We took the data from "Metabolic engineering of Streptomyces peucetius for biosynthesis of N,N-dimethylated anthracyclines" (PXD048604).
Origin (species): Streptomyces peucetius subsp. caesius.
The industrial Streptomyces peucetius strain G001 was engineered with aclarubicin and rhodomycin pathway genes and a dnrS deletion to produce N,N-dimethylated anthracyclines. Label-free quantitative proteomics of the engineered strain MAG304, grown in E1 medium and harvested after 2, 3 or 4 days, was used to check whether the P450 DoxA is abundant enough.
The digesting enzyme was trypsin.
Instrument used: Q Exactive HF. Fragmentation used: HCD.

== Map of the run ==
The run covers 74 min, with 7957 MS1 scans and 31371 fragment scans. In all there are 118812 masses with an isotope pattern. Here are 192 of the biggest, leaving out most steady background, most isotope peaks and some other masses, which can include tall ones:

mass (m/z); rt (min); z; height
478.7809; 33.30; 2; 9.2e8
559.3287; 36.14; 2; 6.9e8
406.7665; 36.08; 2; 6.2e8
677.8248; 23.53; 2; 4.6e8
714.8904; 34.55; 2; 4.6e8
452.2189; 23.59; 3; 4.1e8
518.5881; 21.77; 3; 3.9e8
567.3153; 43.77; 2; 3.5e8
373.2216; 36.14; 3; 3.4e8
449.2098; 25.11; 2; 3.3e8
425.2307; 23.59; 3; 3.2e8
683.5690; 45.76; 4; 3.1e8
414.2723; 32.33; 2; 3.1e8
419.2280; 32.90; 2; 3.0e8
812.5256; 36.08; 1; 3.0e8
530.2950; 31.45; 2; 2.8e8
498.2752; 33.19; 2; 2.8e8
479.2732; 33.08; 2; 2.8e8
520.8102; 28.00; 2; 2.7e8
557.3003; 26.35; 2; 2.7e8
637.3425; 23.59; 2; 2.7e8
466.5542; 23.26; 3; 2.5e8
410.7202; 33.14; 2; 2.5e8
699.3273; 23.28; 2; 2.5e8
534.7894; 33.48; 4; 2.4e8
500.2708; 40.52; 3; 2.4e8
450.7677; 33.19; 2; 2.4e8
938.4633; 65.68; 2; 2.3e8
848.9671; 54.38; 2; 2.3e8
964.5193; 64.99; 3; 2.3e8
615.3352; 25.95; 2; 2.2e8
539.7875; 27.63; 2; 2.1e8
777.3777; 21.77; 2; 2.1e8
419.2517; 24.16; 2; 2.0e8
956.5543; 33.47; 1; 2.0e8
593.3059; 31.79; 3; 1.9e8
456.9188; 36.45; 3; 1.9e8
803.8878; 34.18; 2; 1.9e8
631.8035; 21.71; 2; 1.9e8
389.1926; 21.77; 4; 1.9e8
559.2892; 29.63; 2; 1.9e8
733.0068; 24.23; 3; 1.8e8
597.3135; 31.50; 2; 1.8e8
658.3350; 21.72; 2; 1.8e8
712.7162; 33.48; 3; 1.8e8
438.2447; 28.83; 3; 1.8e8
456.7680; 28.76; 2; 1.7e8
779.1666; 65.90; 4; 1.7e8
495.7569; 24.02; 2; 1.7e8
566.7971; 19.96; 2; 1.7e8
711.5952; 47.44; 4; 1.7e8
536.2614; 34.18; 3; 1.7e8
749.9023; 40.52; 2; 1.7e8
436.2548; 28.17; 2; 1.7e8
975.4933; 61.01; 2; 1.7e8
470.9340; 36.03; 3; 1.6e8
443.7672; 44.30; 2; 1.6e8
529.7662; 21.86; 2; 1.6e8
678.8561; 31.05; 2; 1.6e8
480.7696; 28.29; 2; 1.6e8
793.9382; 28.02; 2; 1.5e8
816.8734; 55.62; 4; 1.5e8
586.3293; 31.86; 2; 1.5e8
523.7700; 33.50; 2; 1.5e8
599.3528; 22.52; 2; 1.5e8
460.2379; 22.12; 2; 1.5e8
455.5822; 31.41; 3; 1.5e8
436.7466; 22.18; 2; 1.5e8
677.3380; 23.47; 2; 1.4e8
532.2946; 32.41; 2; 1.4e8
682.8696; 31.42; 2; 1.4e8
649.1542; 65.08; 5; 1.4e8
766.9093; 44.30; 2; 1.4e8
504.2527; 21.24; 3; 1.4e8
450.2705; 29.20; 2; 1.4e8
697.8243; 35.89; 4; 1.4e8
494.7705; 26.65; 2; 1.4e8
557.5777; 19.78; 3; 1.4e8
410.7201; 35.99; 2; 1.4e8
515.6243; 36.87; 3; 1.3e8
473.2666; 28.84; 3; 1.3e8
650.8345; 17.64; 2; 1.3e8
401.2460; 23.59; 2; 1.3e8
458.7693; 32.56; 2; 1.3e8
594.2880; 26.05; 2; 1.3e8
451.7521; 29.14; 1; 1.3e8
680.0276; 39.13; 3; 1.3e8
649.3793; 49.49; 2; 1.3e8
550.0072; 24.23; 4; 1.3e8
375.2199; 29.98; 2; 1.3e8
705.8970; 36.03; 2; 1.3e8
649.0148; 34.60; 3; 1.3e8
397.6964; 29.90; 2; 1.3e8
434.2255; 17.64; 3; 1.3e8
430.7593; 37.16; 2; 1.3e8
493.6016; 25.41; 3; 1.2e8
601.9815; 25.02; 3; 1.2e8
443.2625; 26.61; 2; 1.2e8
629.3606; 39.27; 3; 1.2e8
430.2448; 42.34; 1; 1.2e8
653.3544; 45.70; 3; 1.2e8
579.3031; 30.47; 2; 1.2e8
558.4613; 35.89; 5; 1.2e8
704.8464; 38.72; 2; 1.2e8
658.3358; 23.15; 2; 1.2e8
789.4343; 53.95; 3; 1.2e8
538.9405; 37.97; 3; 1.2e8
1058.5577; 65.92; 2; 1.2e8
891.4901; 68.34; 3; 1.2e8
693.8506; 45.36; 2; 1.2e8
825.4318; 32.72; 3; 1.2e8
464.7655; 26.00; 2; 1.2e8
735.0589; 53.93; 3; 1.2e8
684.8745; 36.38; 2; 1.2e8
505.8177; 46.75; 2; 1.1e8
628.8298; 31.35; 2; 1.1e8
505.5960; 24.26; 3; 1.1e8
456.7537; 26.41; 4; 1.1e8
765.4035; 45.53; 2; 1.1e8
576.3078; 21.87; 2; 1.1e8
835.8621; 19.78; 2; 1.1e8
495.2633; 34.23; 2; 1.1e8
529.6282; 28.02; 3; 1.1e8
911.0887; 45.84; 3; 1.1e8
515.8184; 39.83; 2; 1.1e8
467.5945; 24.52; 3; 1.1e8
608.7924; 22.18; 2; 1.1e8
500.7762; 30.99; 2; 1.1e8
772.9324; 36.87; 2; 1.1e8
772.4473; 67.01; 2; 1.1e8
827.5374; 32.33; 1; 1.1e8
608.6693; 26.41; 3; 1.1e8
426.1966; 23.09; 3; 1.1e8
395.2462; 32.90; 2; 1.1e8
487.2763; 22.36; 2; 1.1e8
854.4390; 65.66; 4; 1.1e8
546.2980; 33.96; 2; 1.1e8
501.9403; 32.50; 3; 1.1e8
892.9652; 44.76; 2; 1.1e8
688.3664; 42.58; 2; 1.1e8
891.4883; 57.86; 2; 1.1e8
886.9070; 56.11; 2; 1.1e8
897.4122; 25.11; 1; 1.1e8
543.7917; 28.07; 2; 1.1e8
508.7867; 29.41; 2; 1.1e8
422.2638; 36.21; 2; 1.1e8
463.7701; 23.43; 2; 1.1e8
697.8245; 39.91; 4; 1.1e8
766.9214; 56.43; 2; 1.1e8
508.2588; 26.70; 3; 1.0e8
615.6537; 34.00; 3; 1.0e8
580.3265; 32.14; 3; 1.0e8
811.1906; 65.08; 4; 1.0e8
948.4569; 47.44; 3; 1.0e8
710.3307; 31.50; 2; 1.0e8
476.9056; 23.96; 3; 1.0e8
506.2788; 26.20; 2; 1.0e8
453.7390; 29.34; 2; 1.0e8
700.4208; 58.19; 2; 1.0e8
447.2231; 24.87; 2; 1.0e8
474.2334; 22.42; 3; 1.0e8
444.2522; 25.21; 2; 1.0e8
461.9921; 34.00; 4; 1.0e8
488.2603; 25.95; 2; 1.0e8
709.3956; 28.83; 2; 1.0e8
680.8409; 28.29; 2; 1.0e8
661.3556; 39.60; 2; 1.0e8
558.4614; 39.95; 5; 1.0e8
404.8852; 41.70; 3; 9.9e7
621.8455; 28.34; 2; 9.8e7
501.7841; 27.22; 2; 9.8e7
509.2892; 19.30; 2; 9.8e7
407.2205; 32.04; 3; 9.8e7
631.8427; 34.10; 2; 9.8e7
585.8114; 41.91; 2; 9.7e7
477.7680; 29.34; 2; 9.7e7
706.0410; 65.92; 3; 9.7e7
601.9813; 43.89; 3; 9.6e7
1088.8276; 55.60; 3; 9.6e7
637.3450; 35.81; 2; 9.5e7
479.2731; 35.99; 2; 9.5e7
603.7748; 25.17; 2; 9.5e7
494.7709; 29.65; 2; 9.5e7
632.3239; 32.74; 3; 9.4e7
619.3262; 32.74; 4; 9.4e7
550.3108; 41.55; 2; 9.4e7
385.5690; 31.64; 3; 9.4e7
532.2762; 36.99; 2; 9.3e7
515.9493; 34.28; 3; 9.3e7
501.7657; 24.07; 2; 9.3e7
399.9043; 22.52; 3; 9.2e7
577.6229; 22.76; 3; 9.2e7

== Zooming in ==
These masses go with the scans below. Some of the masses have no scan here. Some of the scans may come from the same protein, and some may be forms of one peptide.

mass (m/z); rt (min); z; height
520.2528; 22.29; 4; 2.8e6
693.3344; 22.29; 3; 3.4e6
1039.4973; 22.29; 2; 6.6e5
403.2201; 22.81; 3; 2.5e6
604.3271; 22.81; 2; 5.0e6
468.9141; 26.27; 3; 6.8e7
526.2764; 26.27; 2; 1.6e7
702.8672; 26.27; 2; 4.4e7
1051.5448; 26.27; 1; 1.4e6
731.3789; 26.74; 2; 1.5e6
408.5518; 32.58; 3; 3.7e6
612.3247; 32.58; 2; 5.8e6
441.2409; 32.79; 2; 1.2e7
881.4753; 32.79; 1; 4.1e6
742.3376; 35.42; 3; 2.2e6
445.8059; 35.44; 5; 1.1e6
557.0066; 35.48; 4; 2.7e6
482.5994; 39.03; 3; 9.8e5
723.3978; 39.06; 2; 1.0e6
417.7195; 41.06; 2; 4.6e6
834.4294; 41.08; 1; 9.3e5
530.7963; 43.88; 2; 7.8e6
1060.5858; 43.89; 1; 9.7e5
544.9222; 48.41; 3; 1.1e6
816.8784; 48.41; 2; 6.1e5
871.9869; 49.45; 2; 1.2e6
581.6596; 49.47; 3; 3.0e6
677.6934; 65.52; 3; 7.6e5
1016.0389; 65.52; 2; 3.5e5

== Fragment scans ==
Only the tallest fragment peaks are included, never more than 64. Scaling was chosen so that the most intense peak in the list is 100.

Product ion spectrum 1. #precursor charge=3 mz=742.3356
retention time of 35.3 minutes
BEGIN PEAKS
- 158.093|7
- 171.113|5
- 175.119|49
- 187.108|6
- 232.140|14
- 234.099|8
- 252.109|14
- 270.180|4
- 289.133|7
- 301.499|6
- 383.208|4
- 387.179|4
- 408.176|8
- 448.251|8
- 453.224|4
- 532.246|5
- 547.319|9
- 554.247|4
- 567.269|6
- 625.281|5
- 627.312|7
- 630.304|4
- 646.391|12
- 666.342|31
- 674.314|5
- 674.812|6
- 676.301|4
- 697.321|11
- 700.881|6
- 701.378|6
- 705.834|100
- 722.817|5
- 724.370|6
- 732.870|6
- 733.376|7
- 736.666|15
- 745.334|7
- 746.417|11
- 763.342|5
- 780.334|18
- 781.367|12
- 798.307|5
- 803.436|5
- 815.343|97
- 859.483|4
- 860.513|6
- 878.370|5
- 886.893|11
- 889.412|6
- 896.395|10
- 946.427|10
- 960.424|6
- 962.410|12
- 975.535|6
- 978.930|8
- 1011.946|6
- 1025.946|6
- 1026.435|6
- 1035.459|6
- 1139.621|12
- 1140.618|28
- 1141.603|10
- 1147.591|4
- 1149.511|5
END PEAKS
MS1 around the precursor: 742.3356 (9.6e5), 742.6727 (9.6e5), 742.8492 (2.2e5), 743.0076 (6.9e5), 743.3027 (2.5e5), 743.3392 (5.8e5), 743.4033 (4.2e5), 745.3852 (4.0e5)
Top hit: GGHYREDFPNRDDVNFMR (confidence 0.99)
Source protein: Succinate dehydrogenase flavoprotein subunit (sdhA, A0ABY6ICP4)
Ions assigned:
705.834 → y(11)²⁺
815.343 → b(7)
175.119 → y(1)
666.342 → y(5)
780.334 → b(13)²⁺
736.666 → p-NH3³⁺
252.109 → b(3)
962.410 → b(8)
781.367 → y(6)
697.321 → y(11)-NH3²⁺
886.893 → b(15)²⁺
896.395 → y(7)
234.099 → b(3)-H2O
978.930 → y(15)-NH3²⁺
408.176 → b(7)²⁺
158.093 → y(1)-NH3
289.133 → y(2)-NH3
1025.946 → b(17)²⁺
567.269 → y(4)
1035.459 → y(8)-NH3
960.424 → b(16)²⁺
722.817 → b(12)²⁺
878.370 → y(7)-H2O
1149.511 → y(9)-NH3
763.342 → y(12)²⁺
798.307 → b(7)-NH3
453.224 → y(3)
554.247 → b(5)-NH3

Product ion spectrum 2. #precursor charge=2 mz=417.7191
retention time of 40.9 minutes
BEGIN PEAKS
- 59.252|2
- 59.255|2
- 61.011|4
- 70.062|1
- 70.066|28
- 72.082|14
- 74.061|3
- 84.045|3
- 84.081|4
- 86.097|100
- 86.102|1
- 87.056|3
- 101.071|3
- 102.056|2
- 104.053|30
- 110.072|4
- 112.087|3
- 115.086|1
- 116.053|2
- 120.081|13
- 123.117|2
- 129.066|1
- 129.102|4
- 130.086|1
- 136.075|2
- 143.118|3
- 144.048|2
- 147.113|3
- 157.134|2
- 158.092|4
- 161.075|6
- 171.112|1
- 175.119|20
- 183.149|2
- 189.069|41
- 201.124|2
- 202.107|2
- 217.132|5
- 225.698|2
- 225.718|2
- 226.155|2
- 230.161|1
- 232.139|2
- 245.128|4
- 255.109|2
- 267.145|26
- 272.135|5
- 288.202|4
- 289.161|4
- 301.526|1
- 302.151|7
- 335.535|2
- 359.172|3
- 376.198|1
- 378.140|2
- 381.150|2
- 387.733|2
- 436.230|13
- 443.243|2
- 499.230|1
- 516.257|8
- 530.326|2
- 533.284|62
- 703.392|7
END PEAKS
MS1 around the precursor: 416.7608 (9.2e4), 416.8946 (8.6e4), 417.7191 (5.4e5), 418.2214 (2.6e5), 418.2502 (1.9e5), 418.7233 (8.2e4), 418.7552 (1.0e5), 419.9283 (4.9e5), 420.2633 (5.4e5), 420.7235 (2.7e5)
Top hit: MGLPFNR (confidence 0.99)
Source protein: Succinate dehydrogenase flavoprotein subunit (sdhA, A0ABY6ICP4)
Ions assigned:
86.097 → immonium L/I
533.284 → y(4)
189.069 → b(2)
104.053 → immonium M
70.066 → immonium P
267.145 → y(4)²⁺
175.119 → y(1)
120.081 → immonium F
436.230 → y(3)
516.257 → y(4)-NH3
302.151 → b(3)
703.392 → y(6)
161.075 → a(2)
217.132 → internal PF-CO
272.135 → y(2)-NH3
289.161 → y(2)
245.128 → internal PF
158.092 → y(1)-NH3
112.087 → immonium R-NH3
359.172 → internal PFN
87.056 → immonium N
143.118 → internal GL-CO
171.112 → internal GL

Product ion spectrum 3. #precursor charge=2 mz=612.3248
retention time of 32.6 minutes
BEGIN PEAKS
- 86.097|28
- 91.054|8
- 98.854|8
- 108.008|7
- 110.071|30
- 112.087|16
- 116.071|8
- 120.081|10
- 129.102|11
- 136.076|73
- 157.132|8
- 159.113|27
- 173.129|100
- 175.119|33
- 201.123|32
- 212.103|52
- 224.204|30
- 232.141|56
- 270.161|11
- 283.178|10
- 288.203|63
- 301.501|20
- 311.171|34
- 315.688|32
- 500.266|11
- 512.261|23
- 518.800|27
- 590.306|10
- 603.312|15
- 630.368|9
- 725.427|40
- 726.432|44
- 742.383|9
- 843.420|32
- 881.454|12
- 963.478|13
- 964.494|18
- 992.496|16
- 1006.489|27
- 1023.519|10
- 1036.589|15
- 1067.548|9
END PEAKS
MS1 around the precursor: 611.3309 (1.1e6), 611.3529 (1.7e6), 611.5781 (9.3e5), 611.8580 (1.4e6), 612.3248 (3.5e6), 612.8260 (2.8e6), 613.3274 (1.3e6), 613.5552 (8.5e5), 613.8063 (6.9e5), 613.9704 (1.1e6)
Top hit: SIYTEIREGR (confidence 0.90)
Source protein: Succinate dehydrogenase flavoprotein subunit (sdhA, A0ABY6ICP4)
Ions assigned:
173.129 → a(2)
136.076 → immonium Y
232.141 → y(2)
175.119 → y(1)
201.123 → b(2)
315.688 → y(5)²⁺
843.420 → y(7)-NH3
86.097 → immonium L/I
1006.489 → y(8)-NH3
512.261 → y(8)²⁺
992.496 → b(8)
112.087 → immonium R-NH3
603.312 → p-H2O²⁺
1023.519 → y(8)
630.368 → y(5)
742.383 → y(6)-NH3

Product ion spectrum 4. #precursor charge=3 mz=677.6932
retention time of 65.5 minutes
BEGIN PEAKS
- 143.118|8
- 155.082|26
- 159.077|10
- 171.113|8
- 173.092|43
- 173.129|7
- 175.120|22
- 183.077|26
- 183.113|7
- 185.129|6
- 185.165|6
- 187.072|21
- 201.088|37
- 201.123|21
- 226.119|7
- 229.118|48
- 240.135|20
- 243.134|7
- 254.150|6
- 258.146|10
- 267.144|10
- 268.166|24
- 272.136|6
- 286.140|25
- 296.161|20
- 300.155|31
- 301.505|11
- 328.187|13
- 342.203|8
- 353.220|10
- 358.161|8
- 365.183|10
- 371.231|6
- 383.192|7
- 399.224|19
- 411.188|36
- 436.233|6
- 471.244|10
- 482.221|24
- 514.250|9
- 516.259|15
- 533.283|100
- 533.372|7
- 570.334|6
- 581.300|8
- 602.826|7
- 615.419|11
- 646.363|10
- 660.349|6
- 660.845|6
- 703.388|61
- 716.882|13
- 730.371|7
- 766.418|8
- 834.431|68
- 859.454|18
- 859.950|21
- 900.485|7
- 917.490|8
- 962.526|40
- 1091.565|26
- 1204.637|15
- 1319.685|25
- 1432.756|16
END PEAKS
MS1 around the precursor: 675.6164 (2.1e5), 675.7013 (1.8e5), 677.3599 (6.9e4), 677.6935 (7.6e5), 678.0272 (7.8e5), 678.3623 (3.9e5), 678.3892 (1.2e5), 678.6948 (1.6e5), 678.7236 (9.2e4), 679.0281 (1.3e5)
Compared with scan 2, the neutral mass is about 1196.63 Da heavier. Recurring here: scan 2's y(1), y(3), y(4), y(4)²⁺ and y(6).
Top hit: EAIDAVLDLEKMGLPFNR (confidence 0.99)
Source protein: Succinate dehydrogenase flavoprotein subunit (sdhA, A0ABY6ICP4)
Ions assigned:
533.283 → y(4)
834.431 → y(7)
703.388 → y(6)
229.118 → internal ID
173.092 → a(2)
962.526 → y(8)
201.088 → b(2)
411.188 → b(4)-H2O
300.155 → internal AID
1091.565 → y(9)
183.077 → b(2)-H2O
286.140 → internal DAV
1319.685 → y(11)
482.221 → b(5)-H2O
268.166 → internal GLP
175.120 → y(1)
201.123 → internal ID-CO
859.950 → y(15)²⁺ 13C
187.072 → internal DA
296.161 → b(3)-H2O
240.135 → internal EK-H2O
399.224 → internal IDAV
859.454 → y(15)²⁺
1432.756 → y(12)
1204.637 → y(10)
516.259 → y(4)-NH3
328.187 → internal VLD
716.882 → y(12)²⁺
646.363 → y(5)
159.077 → internal DA-CO
267.144 → y(4)²⁺
353.220 → internal LEK-H2O
258.146 → internal EK
471.244 → internal LDLE
342.203 → internal LDL
171.113 → internal AV
766.418 → y(13)²⁺
358.161 → internal DLE
143.118 → internal AV-CO
581.300 → b(6)-H2O
602.826 → y(10)²⁺
243.134 → internal LE
272.136 → y(2)-NH3
436.233 → y(3)
660.845 → y(11)²⁺ 13C
185.129 → internal AI
660.349 → y(11)²⁺
371.231 → internal LEK

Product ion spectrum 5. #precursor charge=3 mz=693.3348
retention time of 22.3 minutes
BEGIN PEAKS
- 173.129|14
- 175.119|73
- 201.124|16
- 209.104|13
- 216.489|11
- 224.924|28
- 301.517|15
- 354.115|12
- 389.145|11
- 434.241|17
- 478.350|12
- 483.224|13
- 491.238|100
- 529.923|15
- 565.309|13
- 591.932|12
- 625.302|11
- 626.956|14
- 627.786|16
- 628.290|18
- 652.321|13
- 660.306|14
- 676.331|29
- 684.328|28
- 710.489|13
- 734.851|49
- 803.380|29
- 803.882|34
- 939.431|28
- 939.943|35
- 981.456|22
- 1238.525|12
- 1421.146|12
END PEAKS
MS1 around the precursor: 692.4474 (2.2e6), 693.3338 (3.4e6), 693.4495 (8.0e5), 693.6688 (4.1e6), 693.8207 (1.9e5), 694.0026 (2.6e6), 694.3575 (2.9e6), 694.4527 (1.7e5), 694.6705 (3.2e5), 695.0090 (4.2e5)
Top hit: VTSNAHTLTGDGQAAC(cam)YRR (confidence 0.90)
Source protein: Succinate dehydrogenase flavoprotein subunit (sdhA, A0ABY6ICP4)
Ions assigned:
491.238 → y(8)²⁺
175.119 → y(1)
734.851 → y(13)²⁺
803.882 → y(14)²⁺ 13C
803.380 → y(14)²⁺
684.328 → y(12)²⁺
939.431 → y(17)²⁺
628.290 → y(11)²⁺ 13C
201.124 → b(2)
627.786 → y(11)²⁺
660.306 → y(18)³⁺
173.129 → a(2)
209.104 → internal AH

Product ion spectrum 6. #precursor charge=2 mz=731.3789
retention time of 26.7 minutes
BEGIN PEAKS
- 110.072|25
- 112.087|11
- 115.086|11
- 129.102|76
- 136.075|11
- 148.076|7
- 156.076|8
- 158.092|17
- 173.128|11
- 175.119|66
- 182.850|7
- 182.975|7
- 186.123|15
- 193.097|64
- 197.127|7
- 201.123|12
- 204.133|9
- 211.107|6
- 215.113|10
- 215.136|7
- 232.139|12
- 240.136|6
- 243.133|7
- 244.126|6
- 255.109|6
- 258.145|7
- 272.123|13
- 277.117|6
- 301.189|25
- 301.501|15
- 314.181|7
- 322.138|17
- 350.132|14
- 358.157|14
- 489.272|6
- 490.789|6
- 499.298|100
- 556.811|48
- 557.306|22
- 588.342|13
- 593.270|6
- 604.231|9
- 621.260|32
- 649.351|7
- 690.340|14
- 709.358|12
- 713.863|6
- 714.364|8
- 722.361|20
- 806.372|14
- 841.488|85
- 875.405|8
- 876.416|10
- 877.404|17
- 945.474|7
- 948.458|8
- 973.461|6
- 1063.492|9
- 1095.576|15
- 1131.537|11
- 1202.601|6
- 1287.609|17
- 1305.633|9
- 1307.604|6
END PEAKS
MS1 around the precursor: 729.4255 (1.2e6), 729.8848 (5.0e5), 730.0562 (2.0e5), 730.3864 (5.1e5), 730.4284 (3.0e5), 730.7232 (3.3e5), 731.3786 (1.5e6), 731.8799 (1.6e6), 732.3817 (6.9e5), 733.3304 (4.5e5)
Top hit: (cam)-YEDRPGVVGTVGR (confidence 0.45); alternatively YE(cam)DRPGVVGTVGR (confidence 0.25)
Ions assigned (top candidate):
499.298 → y(10)²⁺
841.488 → y(9)
175.119 → y(1)
193.097 → a(1)
556.811 → y(11)²⁺
621.260 → b(4)
722.361 → p-H2O²⁺
158.092 → y(1)-NH3
1287.609 → b(12)
322.138 → a(2)
1095.576 → y(11)-NH3
350.132 → b(2)
588.342 → y(6)
232.139 → y(2)
201.123 → internal TV
112.087 → immonium R-NH3
173.128 → internal TV-CO
1131.537 → b(10)
136.075 → immonium Y
215.113 → y(2)-NH3
604.231 → b(4)-NH3
945.474 → a(8)
314.181 → y(3)-NH3
258.145 → internal VGT
489.272 → y(5)
973.461 → b(8)
490.789 → y(10)-NH3²⁺

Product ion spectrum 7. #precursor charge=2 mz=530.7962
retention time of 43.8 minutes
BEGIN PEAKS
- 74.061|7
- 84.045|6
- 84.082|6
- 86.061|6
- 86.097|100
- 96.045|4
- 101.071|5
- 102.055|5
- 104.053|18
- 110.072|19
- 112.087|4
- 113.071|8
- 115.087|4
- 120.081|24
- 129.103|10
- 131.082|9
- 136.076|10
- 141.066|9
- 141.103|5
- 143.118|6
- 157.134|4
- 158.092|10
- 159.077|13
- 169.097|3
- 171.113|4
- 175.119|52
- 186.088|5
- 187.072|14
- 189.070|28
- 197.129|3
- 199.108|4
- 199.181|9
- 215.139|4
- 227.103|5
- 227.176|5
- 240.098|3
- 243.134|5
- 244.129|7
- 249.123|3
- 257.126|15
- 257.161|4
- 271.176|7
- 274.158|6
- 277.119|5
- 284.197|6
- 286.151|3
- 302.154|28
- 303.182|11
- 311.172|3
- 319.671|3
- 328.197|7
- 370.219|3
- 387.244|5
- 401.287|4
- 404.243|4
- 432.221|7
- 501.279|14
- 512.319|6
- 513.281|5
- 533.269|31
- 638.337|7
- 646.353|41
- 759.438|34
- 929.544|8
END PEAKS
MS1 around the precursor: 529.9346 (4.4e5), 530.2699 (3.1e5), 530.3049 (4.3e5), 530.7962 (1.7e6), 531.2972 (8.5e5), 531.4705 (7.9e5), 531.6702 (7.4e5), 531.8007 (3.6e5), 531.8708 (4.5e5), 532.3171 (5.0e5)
Top hit: MGILLTEGAR (confidence 0.99)
Source protein: Succinate dehydrogenase flavoprotein subunit (sdhA, A0ABY6ICP4)
Ions assigned:
86.097 → immonium L/I
175.119 → y(1)
646.353 → y(6)
759.438 → y(7)
533.269 → y(5)
302.154 → b(3)
189.070 → b(2)
104.053 → immonium M
187.072 → internal EG
159.077 → internal EG-CO
158.092 → y(1)-NH3
199.181 → internal IL-CO
929.544 → y(9)
74.061 → immonium T
432.221 → y(4)
274.158 → a(3)
84.045 → immonium E-H2O
284.197 → internal GIL
143.118 → internal GI-CO
227.176 → internal IL
102.055 → immonium E
215.139 → internal LT
171.113 → internal GI
112.087 → immonium R-NH3
286.151 → y(3)-NH3
197.129 → internal LT-H2O

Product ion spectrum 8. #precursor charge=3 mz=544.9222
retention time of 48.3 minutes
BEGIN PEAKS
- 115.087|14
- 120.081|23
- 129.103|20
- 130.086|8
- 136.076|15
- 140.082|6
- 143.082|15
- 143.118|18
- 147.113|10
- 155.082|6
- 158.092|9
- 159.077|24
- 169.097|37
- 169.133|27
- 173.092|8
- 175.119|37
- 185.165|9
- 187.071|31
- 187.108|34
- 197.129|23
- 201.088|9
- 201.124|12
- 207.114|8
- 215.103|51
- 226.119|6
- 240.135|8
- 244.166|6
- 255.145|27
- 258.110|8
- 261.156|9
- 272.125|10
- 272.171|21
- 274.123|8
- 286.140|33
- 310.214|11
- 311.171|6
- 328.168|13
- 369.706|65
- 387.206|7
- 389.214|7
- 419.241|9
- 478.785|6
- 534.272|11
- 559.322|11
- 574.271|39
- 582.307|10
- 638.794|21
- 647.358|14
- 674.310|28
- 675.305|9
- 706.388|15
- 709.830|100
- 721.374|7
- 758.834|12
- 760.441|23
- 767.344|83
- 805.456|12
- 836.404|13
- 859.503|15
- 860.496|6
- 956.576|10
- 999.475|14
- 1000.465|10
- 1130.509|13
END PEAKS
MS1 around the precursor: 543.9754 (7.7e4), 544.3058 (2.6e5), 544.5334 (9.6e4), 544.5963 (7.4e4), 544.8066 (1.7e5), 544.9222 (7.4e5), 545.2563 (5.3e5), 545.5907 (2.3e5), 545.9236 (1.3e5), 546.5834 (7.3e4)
Top hit: VDAAEMYDRYFPR (confidence 0.99)
Ions assigned:
709.830 → y(11)²⁺
767.344 → y(12)²⁺
369.706 → y(5)²⁺
215.103 → b(2)
574.271 → y(8)²⁺
175.119 → y(1)
187.108 → a(2)
286.140 → b(3)
187.071 → internal DA
674.310 → y(10)²⁺
255.145 → y(2)-NH3
159.077 → internal DA-CO
120.081 → immonium F
638.794 → y(9)²⁺
272.171 → y(2)
136.076 → immonium Y
143.082 → internal AA
999.475 → y(7)-NH3
115.087 → internal AA-CO
1130.509 → y(8)-NH3
836.404 → y(6)-NH3
758.834 → y(12)-NH3²⁺
272.125 → internal AAE
582.307 → y(4)
158.092 → y(1)-NH3
201.088 → internal AE
419.241 → y(3)
258.110 → internal DAA
173.092 → internal AE-CO
721.374 → y(5)-NH3
Probable co-eluting peptide: MPVILC(cam)INK, charge 2, m/z 544.31; its peaks: y(1) 147.113, y(2) 261.156, b(3) 328.168, y(4) 534.272, y(5) 647.358, y(6) 760.441, y(7) 859.503

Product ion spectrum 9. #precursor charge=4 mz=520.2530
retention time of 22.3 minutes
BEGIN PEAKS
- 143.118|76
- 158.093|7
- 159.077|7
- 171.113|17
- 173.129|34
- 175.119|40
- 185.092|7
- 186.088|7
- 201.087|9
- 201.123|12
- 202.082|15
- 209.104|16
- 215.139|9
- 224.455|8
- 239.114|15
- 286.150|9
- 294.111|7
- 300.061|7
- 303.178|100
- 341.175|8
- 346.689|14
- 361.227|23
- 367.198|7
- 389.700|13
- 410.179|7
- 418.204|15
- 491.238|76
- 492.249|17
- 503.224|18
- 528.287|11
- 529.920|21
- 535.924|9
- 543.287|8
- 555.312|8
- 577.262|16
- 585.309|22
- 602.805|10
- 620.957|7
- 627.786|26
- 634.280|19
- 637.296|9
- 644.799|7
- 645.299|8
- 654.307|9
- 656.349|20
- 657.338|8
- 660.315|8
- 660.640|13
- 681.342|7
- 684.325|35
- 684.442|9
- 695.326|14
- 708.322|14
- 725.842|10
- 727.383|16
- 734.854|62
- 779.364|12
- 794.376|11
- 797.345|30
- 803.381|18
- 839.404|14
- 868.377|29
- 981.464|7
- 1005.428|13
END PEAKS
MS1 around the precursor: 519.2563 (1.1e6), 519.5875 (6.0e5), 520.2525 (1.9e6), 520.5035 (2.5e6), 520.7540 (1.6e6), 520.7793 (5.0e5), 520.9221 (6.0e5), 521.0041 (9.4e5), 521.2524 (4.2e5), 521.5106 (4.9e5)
Same neutral mass as scan 5, at another charge and at about the same time. The peaks in common include that scan's b(2), y(1), y(8)²⁺, y(11)²⁺, y(12)²⁺, y(13)²⁺, y(14)²⁺ and y(18)³⁺.
Top hit: VTSNAHTLTGDGQAAC(cam)YRR (confidence 0.99)
Source protein: Succinate dehydrogenase flavoprotein subunit (sdhA, A0ABY6ICP4)
Ions assigned:
491.238 → y(8)²⁺
734.854 → y(13)²⁺
175.119 → y(1)
684.325 → y(12)²⁺
173.129 → a(2)
627.786 → y(11)²⁺
803.381 → y(14)²⁺
577.262 → y(10)²⁺
708.322 → y(5)-NH3
779.364 → y(6)-NH3
201.123 → b(2)
794.376 → y(14)-H2O²⁺
725.842 → y(13)-H2O²⁺
535.924 → y(14)³⁺
660.315 → y(18)³⁺
158.093 → y(1)-NH3
981.464 → y(8)
410.179 → internal SNAH

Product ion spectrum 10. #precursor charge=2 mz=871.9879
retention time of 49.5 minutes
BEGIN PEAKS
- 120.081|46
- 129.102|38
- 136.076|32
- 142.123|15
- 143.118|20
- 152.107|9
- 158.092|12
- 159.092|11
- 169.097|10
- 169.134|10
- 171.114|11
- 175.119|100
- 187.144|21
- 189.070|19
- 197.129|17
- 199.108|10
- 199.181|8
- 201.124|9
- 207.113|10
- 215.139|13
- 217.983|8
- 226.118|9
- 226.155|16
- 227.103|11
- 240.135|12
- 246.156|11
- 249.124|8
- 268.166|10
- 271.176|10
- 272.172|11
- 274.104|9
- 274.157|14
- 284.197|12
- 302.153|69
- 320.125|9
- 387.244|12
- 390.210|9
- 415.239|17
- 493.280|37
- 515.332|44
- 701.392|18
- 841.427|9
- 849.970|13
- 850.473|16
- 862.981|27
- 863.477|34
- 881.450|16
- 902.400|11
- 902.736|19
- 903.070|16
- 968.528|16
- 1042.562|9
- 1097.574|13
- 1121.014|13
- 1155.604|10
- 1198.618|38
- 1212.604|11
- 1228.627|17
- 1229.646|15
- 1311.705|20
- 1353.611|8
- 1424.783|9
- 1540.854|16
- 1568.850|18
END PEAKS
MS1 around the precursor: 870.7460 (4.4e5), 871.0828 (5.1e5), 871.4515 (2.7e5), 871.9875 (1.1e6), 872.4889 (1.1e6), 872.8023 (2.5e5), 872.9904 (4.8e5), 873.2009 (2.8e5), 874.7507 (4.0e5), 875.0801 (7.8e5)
Relative to scan 7, this peptide measures about 682.38 Da heavier. Shared peaks include scan 7's b(2), b(3) and y(1).
Top hit: MGILLTEGARGEGGILR (confidence 0.90)
Source protein: Succinate dehydrogenase flavoprotein subunit (sdhA, A0ABY6ICP4)
Ions assigned:
175.119 → y(1)
302.153 → b(3)
515.332 → y(5)
1198.618 → y(12)-NH3
493.280 → y(10)²⁺
863.477 → p-NH3²⁺
862.981 → p-H2O²⁺
187.144 → internal LT-CO
1311.705 → y(13)-NH3
143.118 → internal GI-CO
189.070 → b(2)
1568.850 → b(16)
701.392 → y(7)
415.239 → b(4)
1228.627 → b(12)
197.129 → internal LT-H2O
968.528 → y(10)-NH3
1540.854 → a(16)
274.157 → a(3)
215.139 → internal LT
1097.574 → y(11)-NH3
387.244 → a(4)
284.197 → internal GIL
158.092 → y(1)-NH3
171.114 → internal GI
271.176 → y(2)-NH3
1042.562 → b(10)
1424.783 → y(14)-NH3

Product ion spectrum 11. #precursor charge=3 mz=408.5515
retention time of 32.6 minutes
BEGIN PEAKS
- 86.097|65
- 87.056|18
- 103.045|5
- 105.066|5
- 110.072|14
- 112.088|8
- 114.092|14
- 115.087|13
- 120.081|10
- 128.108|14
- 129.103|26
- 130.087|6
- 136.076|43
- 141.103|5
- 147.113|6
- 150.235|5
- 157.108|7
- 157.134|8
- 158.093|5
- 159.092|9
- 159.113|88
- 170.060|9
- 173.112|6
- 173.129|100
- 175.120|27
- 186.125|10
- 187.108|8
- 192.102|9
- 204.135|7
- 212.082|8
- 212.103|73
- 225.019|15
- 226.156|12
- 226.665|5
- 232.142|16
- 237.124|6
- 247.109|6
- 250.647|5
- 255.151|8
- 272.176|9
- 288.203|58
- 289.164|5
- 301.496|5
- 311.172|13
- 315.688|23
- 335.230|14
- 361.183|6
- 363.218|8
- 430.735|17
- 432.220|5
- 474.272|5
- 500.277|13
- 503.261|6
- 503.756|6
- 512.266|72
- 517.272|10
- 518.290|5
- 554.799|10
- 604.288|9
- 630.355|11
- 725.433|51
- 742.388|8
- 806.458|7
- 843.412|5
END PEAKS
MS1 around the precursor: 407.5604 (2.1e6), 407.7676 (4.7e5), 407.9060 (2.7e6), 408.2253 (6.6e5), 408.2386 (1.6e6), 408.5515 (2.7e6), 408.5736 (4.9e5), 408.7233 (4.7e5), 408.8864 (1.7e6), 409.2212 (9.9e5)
The same neutral mass as scan 3, in a different charge state and at about the same time. The peaks in common include that scan's y(1), y(2), y(5)²⁺ and y(8)²⁺.
Top hit: SIYTEIREGR (confidence 0.99)
Source protein: Succinate dehydrogenase flavoprotein subunit (sdhA, A0ABY6ICP4)
Ions assigned:
173.129 → a(2)
512.266 → y(8)²⁺
86.097 → immonium L/I
136.076 → immonium Y
175.120 → y(1)
315.688 → y(5)²⁺
430.735 → y(7)²⁺
232.142 → y(2)
742.388 → y(6)-NH3
112.088 → immonium R-NH3
157.108 → y(1)-H2O
503.261 → y(8)-H2O²⁺
503.756 → y(8)-NH3²⁺
361.183 → y(3)
158.093 → y(1)-NH3

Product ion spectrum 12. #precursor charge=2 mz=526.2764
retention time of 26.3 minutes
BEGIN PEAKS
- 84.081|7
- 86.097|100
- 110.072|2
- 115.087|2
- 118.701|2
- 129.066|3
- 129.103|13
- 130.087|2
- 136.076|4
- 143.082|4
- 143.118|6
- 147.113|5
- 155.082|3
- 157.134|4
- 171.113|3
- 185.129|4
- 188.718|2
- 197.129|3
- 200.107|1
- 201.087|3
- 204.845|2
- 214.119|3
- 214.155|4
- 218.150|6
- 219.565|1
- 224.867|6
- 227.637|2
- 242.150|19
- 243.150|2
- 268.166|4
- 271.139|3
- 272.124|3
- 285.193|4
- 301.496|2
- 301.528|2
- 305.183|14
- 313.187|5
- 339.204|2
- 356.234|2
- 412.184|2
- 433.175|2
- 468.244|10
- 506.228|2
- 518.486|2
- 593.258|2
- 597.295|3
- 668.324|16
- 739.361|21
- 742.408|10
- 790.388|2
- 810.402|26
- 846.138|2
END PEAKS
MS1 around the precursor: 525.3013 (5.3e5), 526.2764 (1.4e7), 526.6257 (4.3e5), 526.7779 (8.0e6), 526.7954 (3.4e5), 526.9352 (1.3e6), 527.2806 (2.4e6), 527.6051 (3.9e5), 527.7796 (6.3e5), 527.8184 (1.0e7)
Top hit: AGIAAAEYSAK (confidence 0.99)
Source protein: Succinate dehydrogenase flavoprotein subunit (sdhA, A0ABY6ICP4)
Ions assigned:
86.097 → immonium L/I
810.402 → y(8)
739.361 → y(7)
242.150 → b(3)
668.324 → y(6)
305.183 → y(3)
129.103 → y(1)-H2O
468.244 → y(4)
84.081 → immonium K-NH3
218.150 → y(2)
143.118 → internal GI-CO
147.113 → y(1)
313.187 → b(4)
185.129 → internal IA
285.193 → a(4)
136.076 → immonium Y
143.082 → internal AA
157.134 → internal IA-CO
214.155 → a(3)
214.119 → internal AAA
129.066 → b(2)
201.087 → internal AE
171.113 → internal GI
272.124 → internal AAE
597.295 → y(5)
130.087 → y(1)-NH3
115.087 → internal AA-CO

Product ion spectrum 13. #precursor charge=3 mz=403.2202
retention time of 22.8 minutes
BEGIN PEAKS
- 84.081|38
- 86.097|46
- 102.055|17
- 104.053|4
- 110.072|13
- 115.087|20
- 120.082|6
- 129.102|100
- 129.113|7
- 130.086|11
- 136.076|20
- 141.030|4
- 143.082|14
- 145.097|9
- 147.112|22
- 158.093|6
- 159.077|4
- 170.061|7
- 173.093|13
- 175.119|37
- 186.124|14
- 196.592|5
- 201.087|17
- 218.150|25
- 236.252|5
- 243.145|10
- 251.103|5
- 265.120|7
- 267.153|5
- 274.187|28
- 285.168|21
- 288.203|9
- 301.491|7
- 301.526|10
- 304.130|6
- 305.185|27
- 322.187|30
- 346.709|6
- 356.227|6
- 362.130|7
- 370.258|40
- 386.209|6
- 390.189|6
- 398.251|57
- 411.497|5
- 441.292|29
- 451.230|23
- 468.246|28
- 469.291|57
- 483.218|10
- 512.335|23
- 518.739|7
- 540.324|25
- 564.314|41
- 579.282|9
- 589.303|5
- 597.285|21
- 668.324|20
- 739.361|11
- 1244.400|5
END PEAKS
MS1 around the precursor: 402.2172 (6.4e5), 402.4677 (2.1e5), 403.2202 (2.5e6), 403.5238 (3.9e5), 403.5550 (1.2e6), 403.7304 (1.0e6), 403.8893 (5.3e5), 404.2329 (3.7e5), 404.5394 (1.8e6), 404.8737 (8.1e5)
Against scan 12, the neutral mass is about 156.10 Da heavier. Recurring here: that scan's y(1), y(2), y(3), y(4), y(5), y(6) and y(7). Moved by the same mass: scan 12's b(2) to 285.168 (b(3) here), b(3) to 398.251 (b(4) here), b(4) to 469.291 (b(5) here).
Top hit: RAGIAAAEYSAK (confidence 0.99)
Source protein: Succinate dehydrogenase flavoprotein subunit (sdhA, A0ABY6ICP4)
Ions assigned:
129.102 → y(1)-H2O
398.251 → b(4)
469.291 → b(5)
86.097 → immonium L/I
370.258 → a(4)
84.081 → immonium K-NH3
441.292 → a(5)
468.246 → y(4)
305.185 → y(3)
218.150 → y(2)
540.324 → b(6)
147.112 → y(1)
597.285 → y(5)
285.168 → b(3)
668.324 → y(6)
136.076 → immonium Y
102.055 → immonium E
130.086 → y(1)-NH3
739.361 → y(7)
579.282 → y(5)-H2O
129.113 → a(1)
267.153 → b(3)-H2O

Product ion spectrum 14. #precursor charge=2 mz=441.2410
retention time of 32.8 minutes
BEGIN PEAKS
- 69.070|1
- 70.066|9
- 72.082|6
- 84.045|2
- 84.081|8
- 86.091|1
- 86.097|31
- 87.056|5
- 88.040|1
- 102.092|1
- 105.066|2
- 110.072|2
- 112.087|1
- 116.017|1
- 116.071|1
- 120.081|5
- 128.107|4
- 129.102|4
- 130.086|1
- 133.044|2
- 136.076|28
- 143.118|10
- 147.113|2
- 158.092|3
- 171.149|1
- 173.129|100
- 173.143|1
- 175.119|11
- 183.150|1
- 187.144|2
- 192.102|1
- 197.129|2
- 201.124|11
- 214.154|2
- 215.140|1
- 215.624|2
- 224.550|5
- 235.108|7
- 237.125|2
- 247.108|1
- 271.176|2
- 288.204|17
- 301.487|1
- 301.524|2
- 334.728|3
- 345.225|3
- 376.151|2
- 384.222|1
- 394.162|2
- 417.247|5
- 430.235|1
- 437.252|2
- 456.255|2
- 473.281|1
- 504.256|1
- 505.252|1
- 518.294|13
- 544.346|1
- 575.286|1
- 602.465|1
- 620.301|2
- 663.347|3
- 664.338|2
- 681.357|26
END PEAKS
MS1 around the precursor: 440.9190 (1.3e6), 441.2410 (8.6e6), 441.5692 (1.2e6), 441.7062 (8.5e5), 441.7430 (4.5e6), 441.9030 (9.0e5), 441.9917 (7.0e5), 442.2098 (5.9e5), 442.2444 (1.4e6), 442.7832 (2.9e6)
Compared with scan 3, the neutral mass is about 342.17 Da lighter. Recurring here: that scan's b(2) and y(1). Shifted by that mass: scan 3's y(5) to 288.204 (y(2) here), y(8) to 681.357 (y(5) here).
Top hit: SIYTEIR (confidence 0.99)
Source protein: Succinate dehydrogenase flavoprotein subunit (sdhA, A0ABY6ICP4)
Ions assigned:
173.129 → a(2)
86.097 → immonium L/I
136.076 → immonium Y
681.357 → y(5)
288.204 → y(2)
518.294 → y(4)
201.124 → b(2)
175.119 → y(1)
417.247 → y(3)
158.092 → y(1)-NH3
663.347 → y(5)-H2O
271.176 → y(2)-NH3
376.151 → internal YTE-H2O
394.162 → internal YTE
664.338 → y(5)-NH3
84.045 → immonium E-H2O
112.087 → immonium R-NH3

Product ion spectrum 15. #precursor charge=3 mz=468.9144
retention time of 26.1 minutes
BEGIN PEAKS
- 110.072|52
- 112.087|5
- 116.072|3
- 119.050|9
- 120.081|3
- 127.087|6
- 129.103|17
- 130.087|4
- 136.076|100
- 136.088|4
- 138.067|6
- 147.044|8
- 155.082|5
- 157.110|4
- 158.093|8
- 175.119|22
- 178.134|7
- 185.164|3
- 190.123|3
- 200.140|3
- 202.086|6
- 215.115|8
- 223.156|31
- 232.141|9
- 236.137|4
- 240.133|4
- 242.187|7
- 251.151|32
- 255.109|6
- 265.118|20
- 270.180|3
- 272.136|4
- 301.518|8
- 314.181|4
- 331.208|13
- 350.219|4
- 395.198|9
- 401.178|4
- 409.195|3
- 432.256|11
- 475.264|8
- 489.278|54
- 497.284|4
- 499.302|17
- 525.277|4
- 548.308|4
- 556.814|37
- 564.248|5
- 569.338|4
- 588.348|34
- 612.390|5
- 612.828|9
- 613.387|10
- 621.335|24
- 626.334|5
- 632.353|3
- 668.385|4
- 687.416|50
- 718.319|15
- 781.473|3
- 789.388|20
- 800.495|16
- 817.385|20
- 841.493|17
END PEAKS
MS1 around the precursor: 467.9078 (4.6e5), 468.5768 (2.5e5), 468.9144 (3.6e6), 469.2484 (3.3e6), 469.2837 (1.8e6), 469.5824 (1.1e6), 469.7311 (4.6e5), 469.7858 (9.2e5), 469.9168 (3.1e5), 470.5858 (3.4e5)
Top hit: YEDRPGVVGTVGR (confidence 0.99)
Ions assigned:
136.076 → immonium Y
489.278 → y(5)
687.416 → y(7)
556.814 → y(11)²⁺
588.348 → y(6)
621.335 → y(12)²⁺
175.119 → y(1)
817.385 → b(7)
789.388 → a(7)
265.118 → a(2)
499.302 → y(10)²⁺
841.493 → y(9)
718.319 → b(6)
331.208 → y(3)
432.256 → y(4)
232.141 → y(2)
158.093 → y(1)-NH3
215.115 → y(2)-NH3
127.087 → internal PG-CO
564.248 → b(4)
155.082 → internal PG
112.087 → immonium R-NH3
401.178 → internal EDR
272.136 → internal DR
236.137 → y(5)-H2O²⁺
314.181 → y(3)-NH3
157.110 → y(1)-H2O
409.195 → b(7)²⁺

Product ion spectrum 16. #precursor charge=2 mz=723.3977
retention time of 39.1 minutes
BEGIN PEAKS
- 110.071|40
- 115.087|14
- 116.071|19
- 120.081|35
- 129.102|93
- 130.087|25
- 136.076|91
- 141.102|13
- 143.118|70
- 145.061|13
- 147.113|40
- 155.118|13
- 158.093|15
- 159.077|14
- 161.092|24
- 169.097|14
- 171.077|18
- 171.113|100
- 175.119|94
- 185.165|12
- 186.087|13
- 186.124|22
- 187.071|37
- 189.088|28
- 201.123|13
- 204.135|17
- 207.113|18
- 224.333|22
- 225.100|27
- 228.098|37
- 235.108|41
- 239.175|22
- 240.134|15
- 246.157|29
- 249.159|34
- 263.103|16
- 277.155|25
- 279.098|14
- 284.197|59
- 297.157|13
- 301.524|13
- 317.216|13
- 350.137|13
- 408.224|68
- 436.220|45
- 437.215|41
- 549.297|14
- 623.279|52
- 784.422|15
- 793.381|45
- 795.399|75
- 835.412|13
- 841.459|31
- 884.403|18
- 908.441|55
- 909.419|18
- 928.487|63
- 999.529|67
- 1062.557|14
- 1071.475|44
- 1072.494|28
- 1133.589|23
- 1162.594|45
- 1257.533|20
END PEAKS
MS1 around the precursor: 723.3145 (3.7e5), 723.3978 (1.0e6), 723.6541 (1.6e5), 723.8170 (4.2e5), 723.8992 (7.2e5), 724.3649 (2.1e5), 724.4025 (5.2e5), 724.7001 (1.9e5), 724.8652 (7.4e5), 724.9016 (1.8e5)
Top hit: AVIYASGGTGKFFK (confidence 0.99)
Source protein: Succinate dehydrogenase flavoprotein subunit (sdhA, A0ABY6ICP4)
Ions assigned:
171.113 → b(2)
129.102 → y(1)-H2O
136.076 → immonium Y
143.118 → a(2)
999.529 → y(10)
928.487 → y(9)
284.197 → b(3)
1162.594 → y(11)
147.113 → y(1)
120.081 → immonium F
841.459 → y(8)
130.087 → y(1)-NH3
277.155 → y(2)-NH3

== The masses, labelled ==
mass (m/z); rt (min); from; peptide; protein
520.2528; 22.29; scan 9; VTSNAHTLTGDGQAAC(cam)YRR; sdhA
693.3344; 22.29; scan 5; VTSNAHTLTGDGQAAC(cam)YRR; sdhA
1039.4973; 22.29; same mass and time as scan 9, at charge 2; VTSNAHTLTGDGQAAC(cam)YRR; sdhA
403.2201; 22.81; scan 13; RAGIAAAEYSAK; sdhA
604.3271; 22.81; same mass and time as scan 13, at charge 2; RAGIAAAEYSAK; sdhA
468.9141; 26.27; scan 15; YEDRPGVVGTVGR; -
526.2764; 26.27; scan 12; AGIAAAEYSAK; sdhA
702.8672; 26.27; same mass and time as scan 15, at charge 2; YEDRPGVVGTVGR; -
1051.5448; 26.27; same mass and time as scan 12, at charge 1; AGIAAAEYSAK; sdhA
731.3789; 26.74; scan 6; (cam)-YEDRPGVVGTVGR (only a guess); -
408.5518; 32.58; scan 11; SIYTEIREGR; sdhA
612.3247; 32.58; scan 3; SIYTEIREGR; sdhA
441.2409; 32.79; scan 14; SIYTEIR; sdhA
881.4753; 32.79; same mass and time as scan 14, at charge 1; SIYTEIR; sdhA
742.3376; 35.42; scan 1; GGHYREDFPNRDDVNFMR; sdhA
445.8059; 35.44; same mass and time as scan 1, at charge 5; GGHYREDFPNRDDVNFMR; sdhA
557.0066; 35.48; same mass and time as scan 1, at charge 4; GGHYREDFPNRDDVNFMR; sdhA
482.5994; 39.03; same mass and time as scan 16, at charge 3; AVIYASGGTGKFFK; sdhA
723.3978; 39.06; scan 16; AVIYASGGTGKFFK; sdhA
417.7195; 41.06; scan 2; MGLPFNR; sdhA
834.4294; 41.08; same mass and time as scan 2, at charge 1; MGLPFNR; sdhA
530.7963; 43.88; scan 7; MGILLTEGAR; sdhA
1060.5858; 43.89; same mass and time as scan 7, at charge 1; MGILLTEGAR; sdhA
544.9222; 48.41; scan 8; VDAAEMYDRYFPR; -
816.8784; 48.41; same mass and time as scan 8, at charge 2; VDAAEMYDRYFPR; -
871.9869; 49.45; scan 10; MGILLTEGARGEGGILR; sdhA
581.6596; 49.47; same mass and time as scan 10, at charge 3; MGILLTEGARGEGGILR; sdhA
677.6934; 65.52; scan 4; EAIDAVLDLEKMGLPFNR; sdhA
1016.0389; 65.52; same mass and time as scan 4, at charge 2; EAIDAVLDLEKMGLPFNR; sdhA

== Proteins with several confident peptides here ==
- Scans 1, 2, 3, 4, 5, 7, 9, 10, 11, 12, 13, 14 and 16: 11 peptides of Succinate dehydrogenase flavoprotein subunit (sdhA, A0ABY6ICP4). These scans cover residues 88-105, 197-229, 249-265, 292-301, 409-420 and 532-549 of its 584 residues.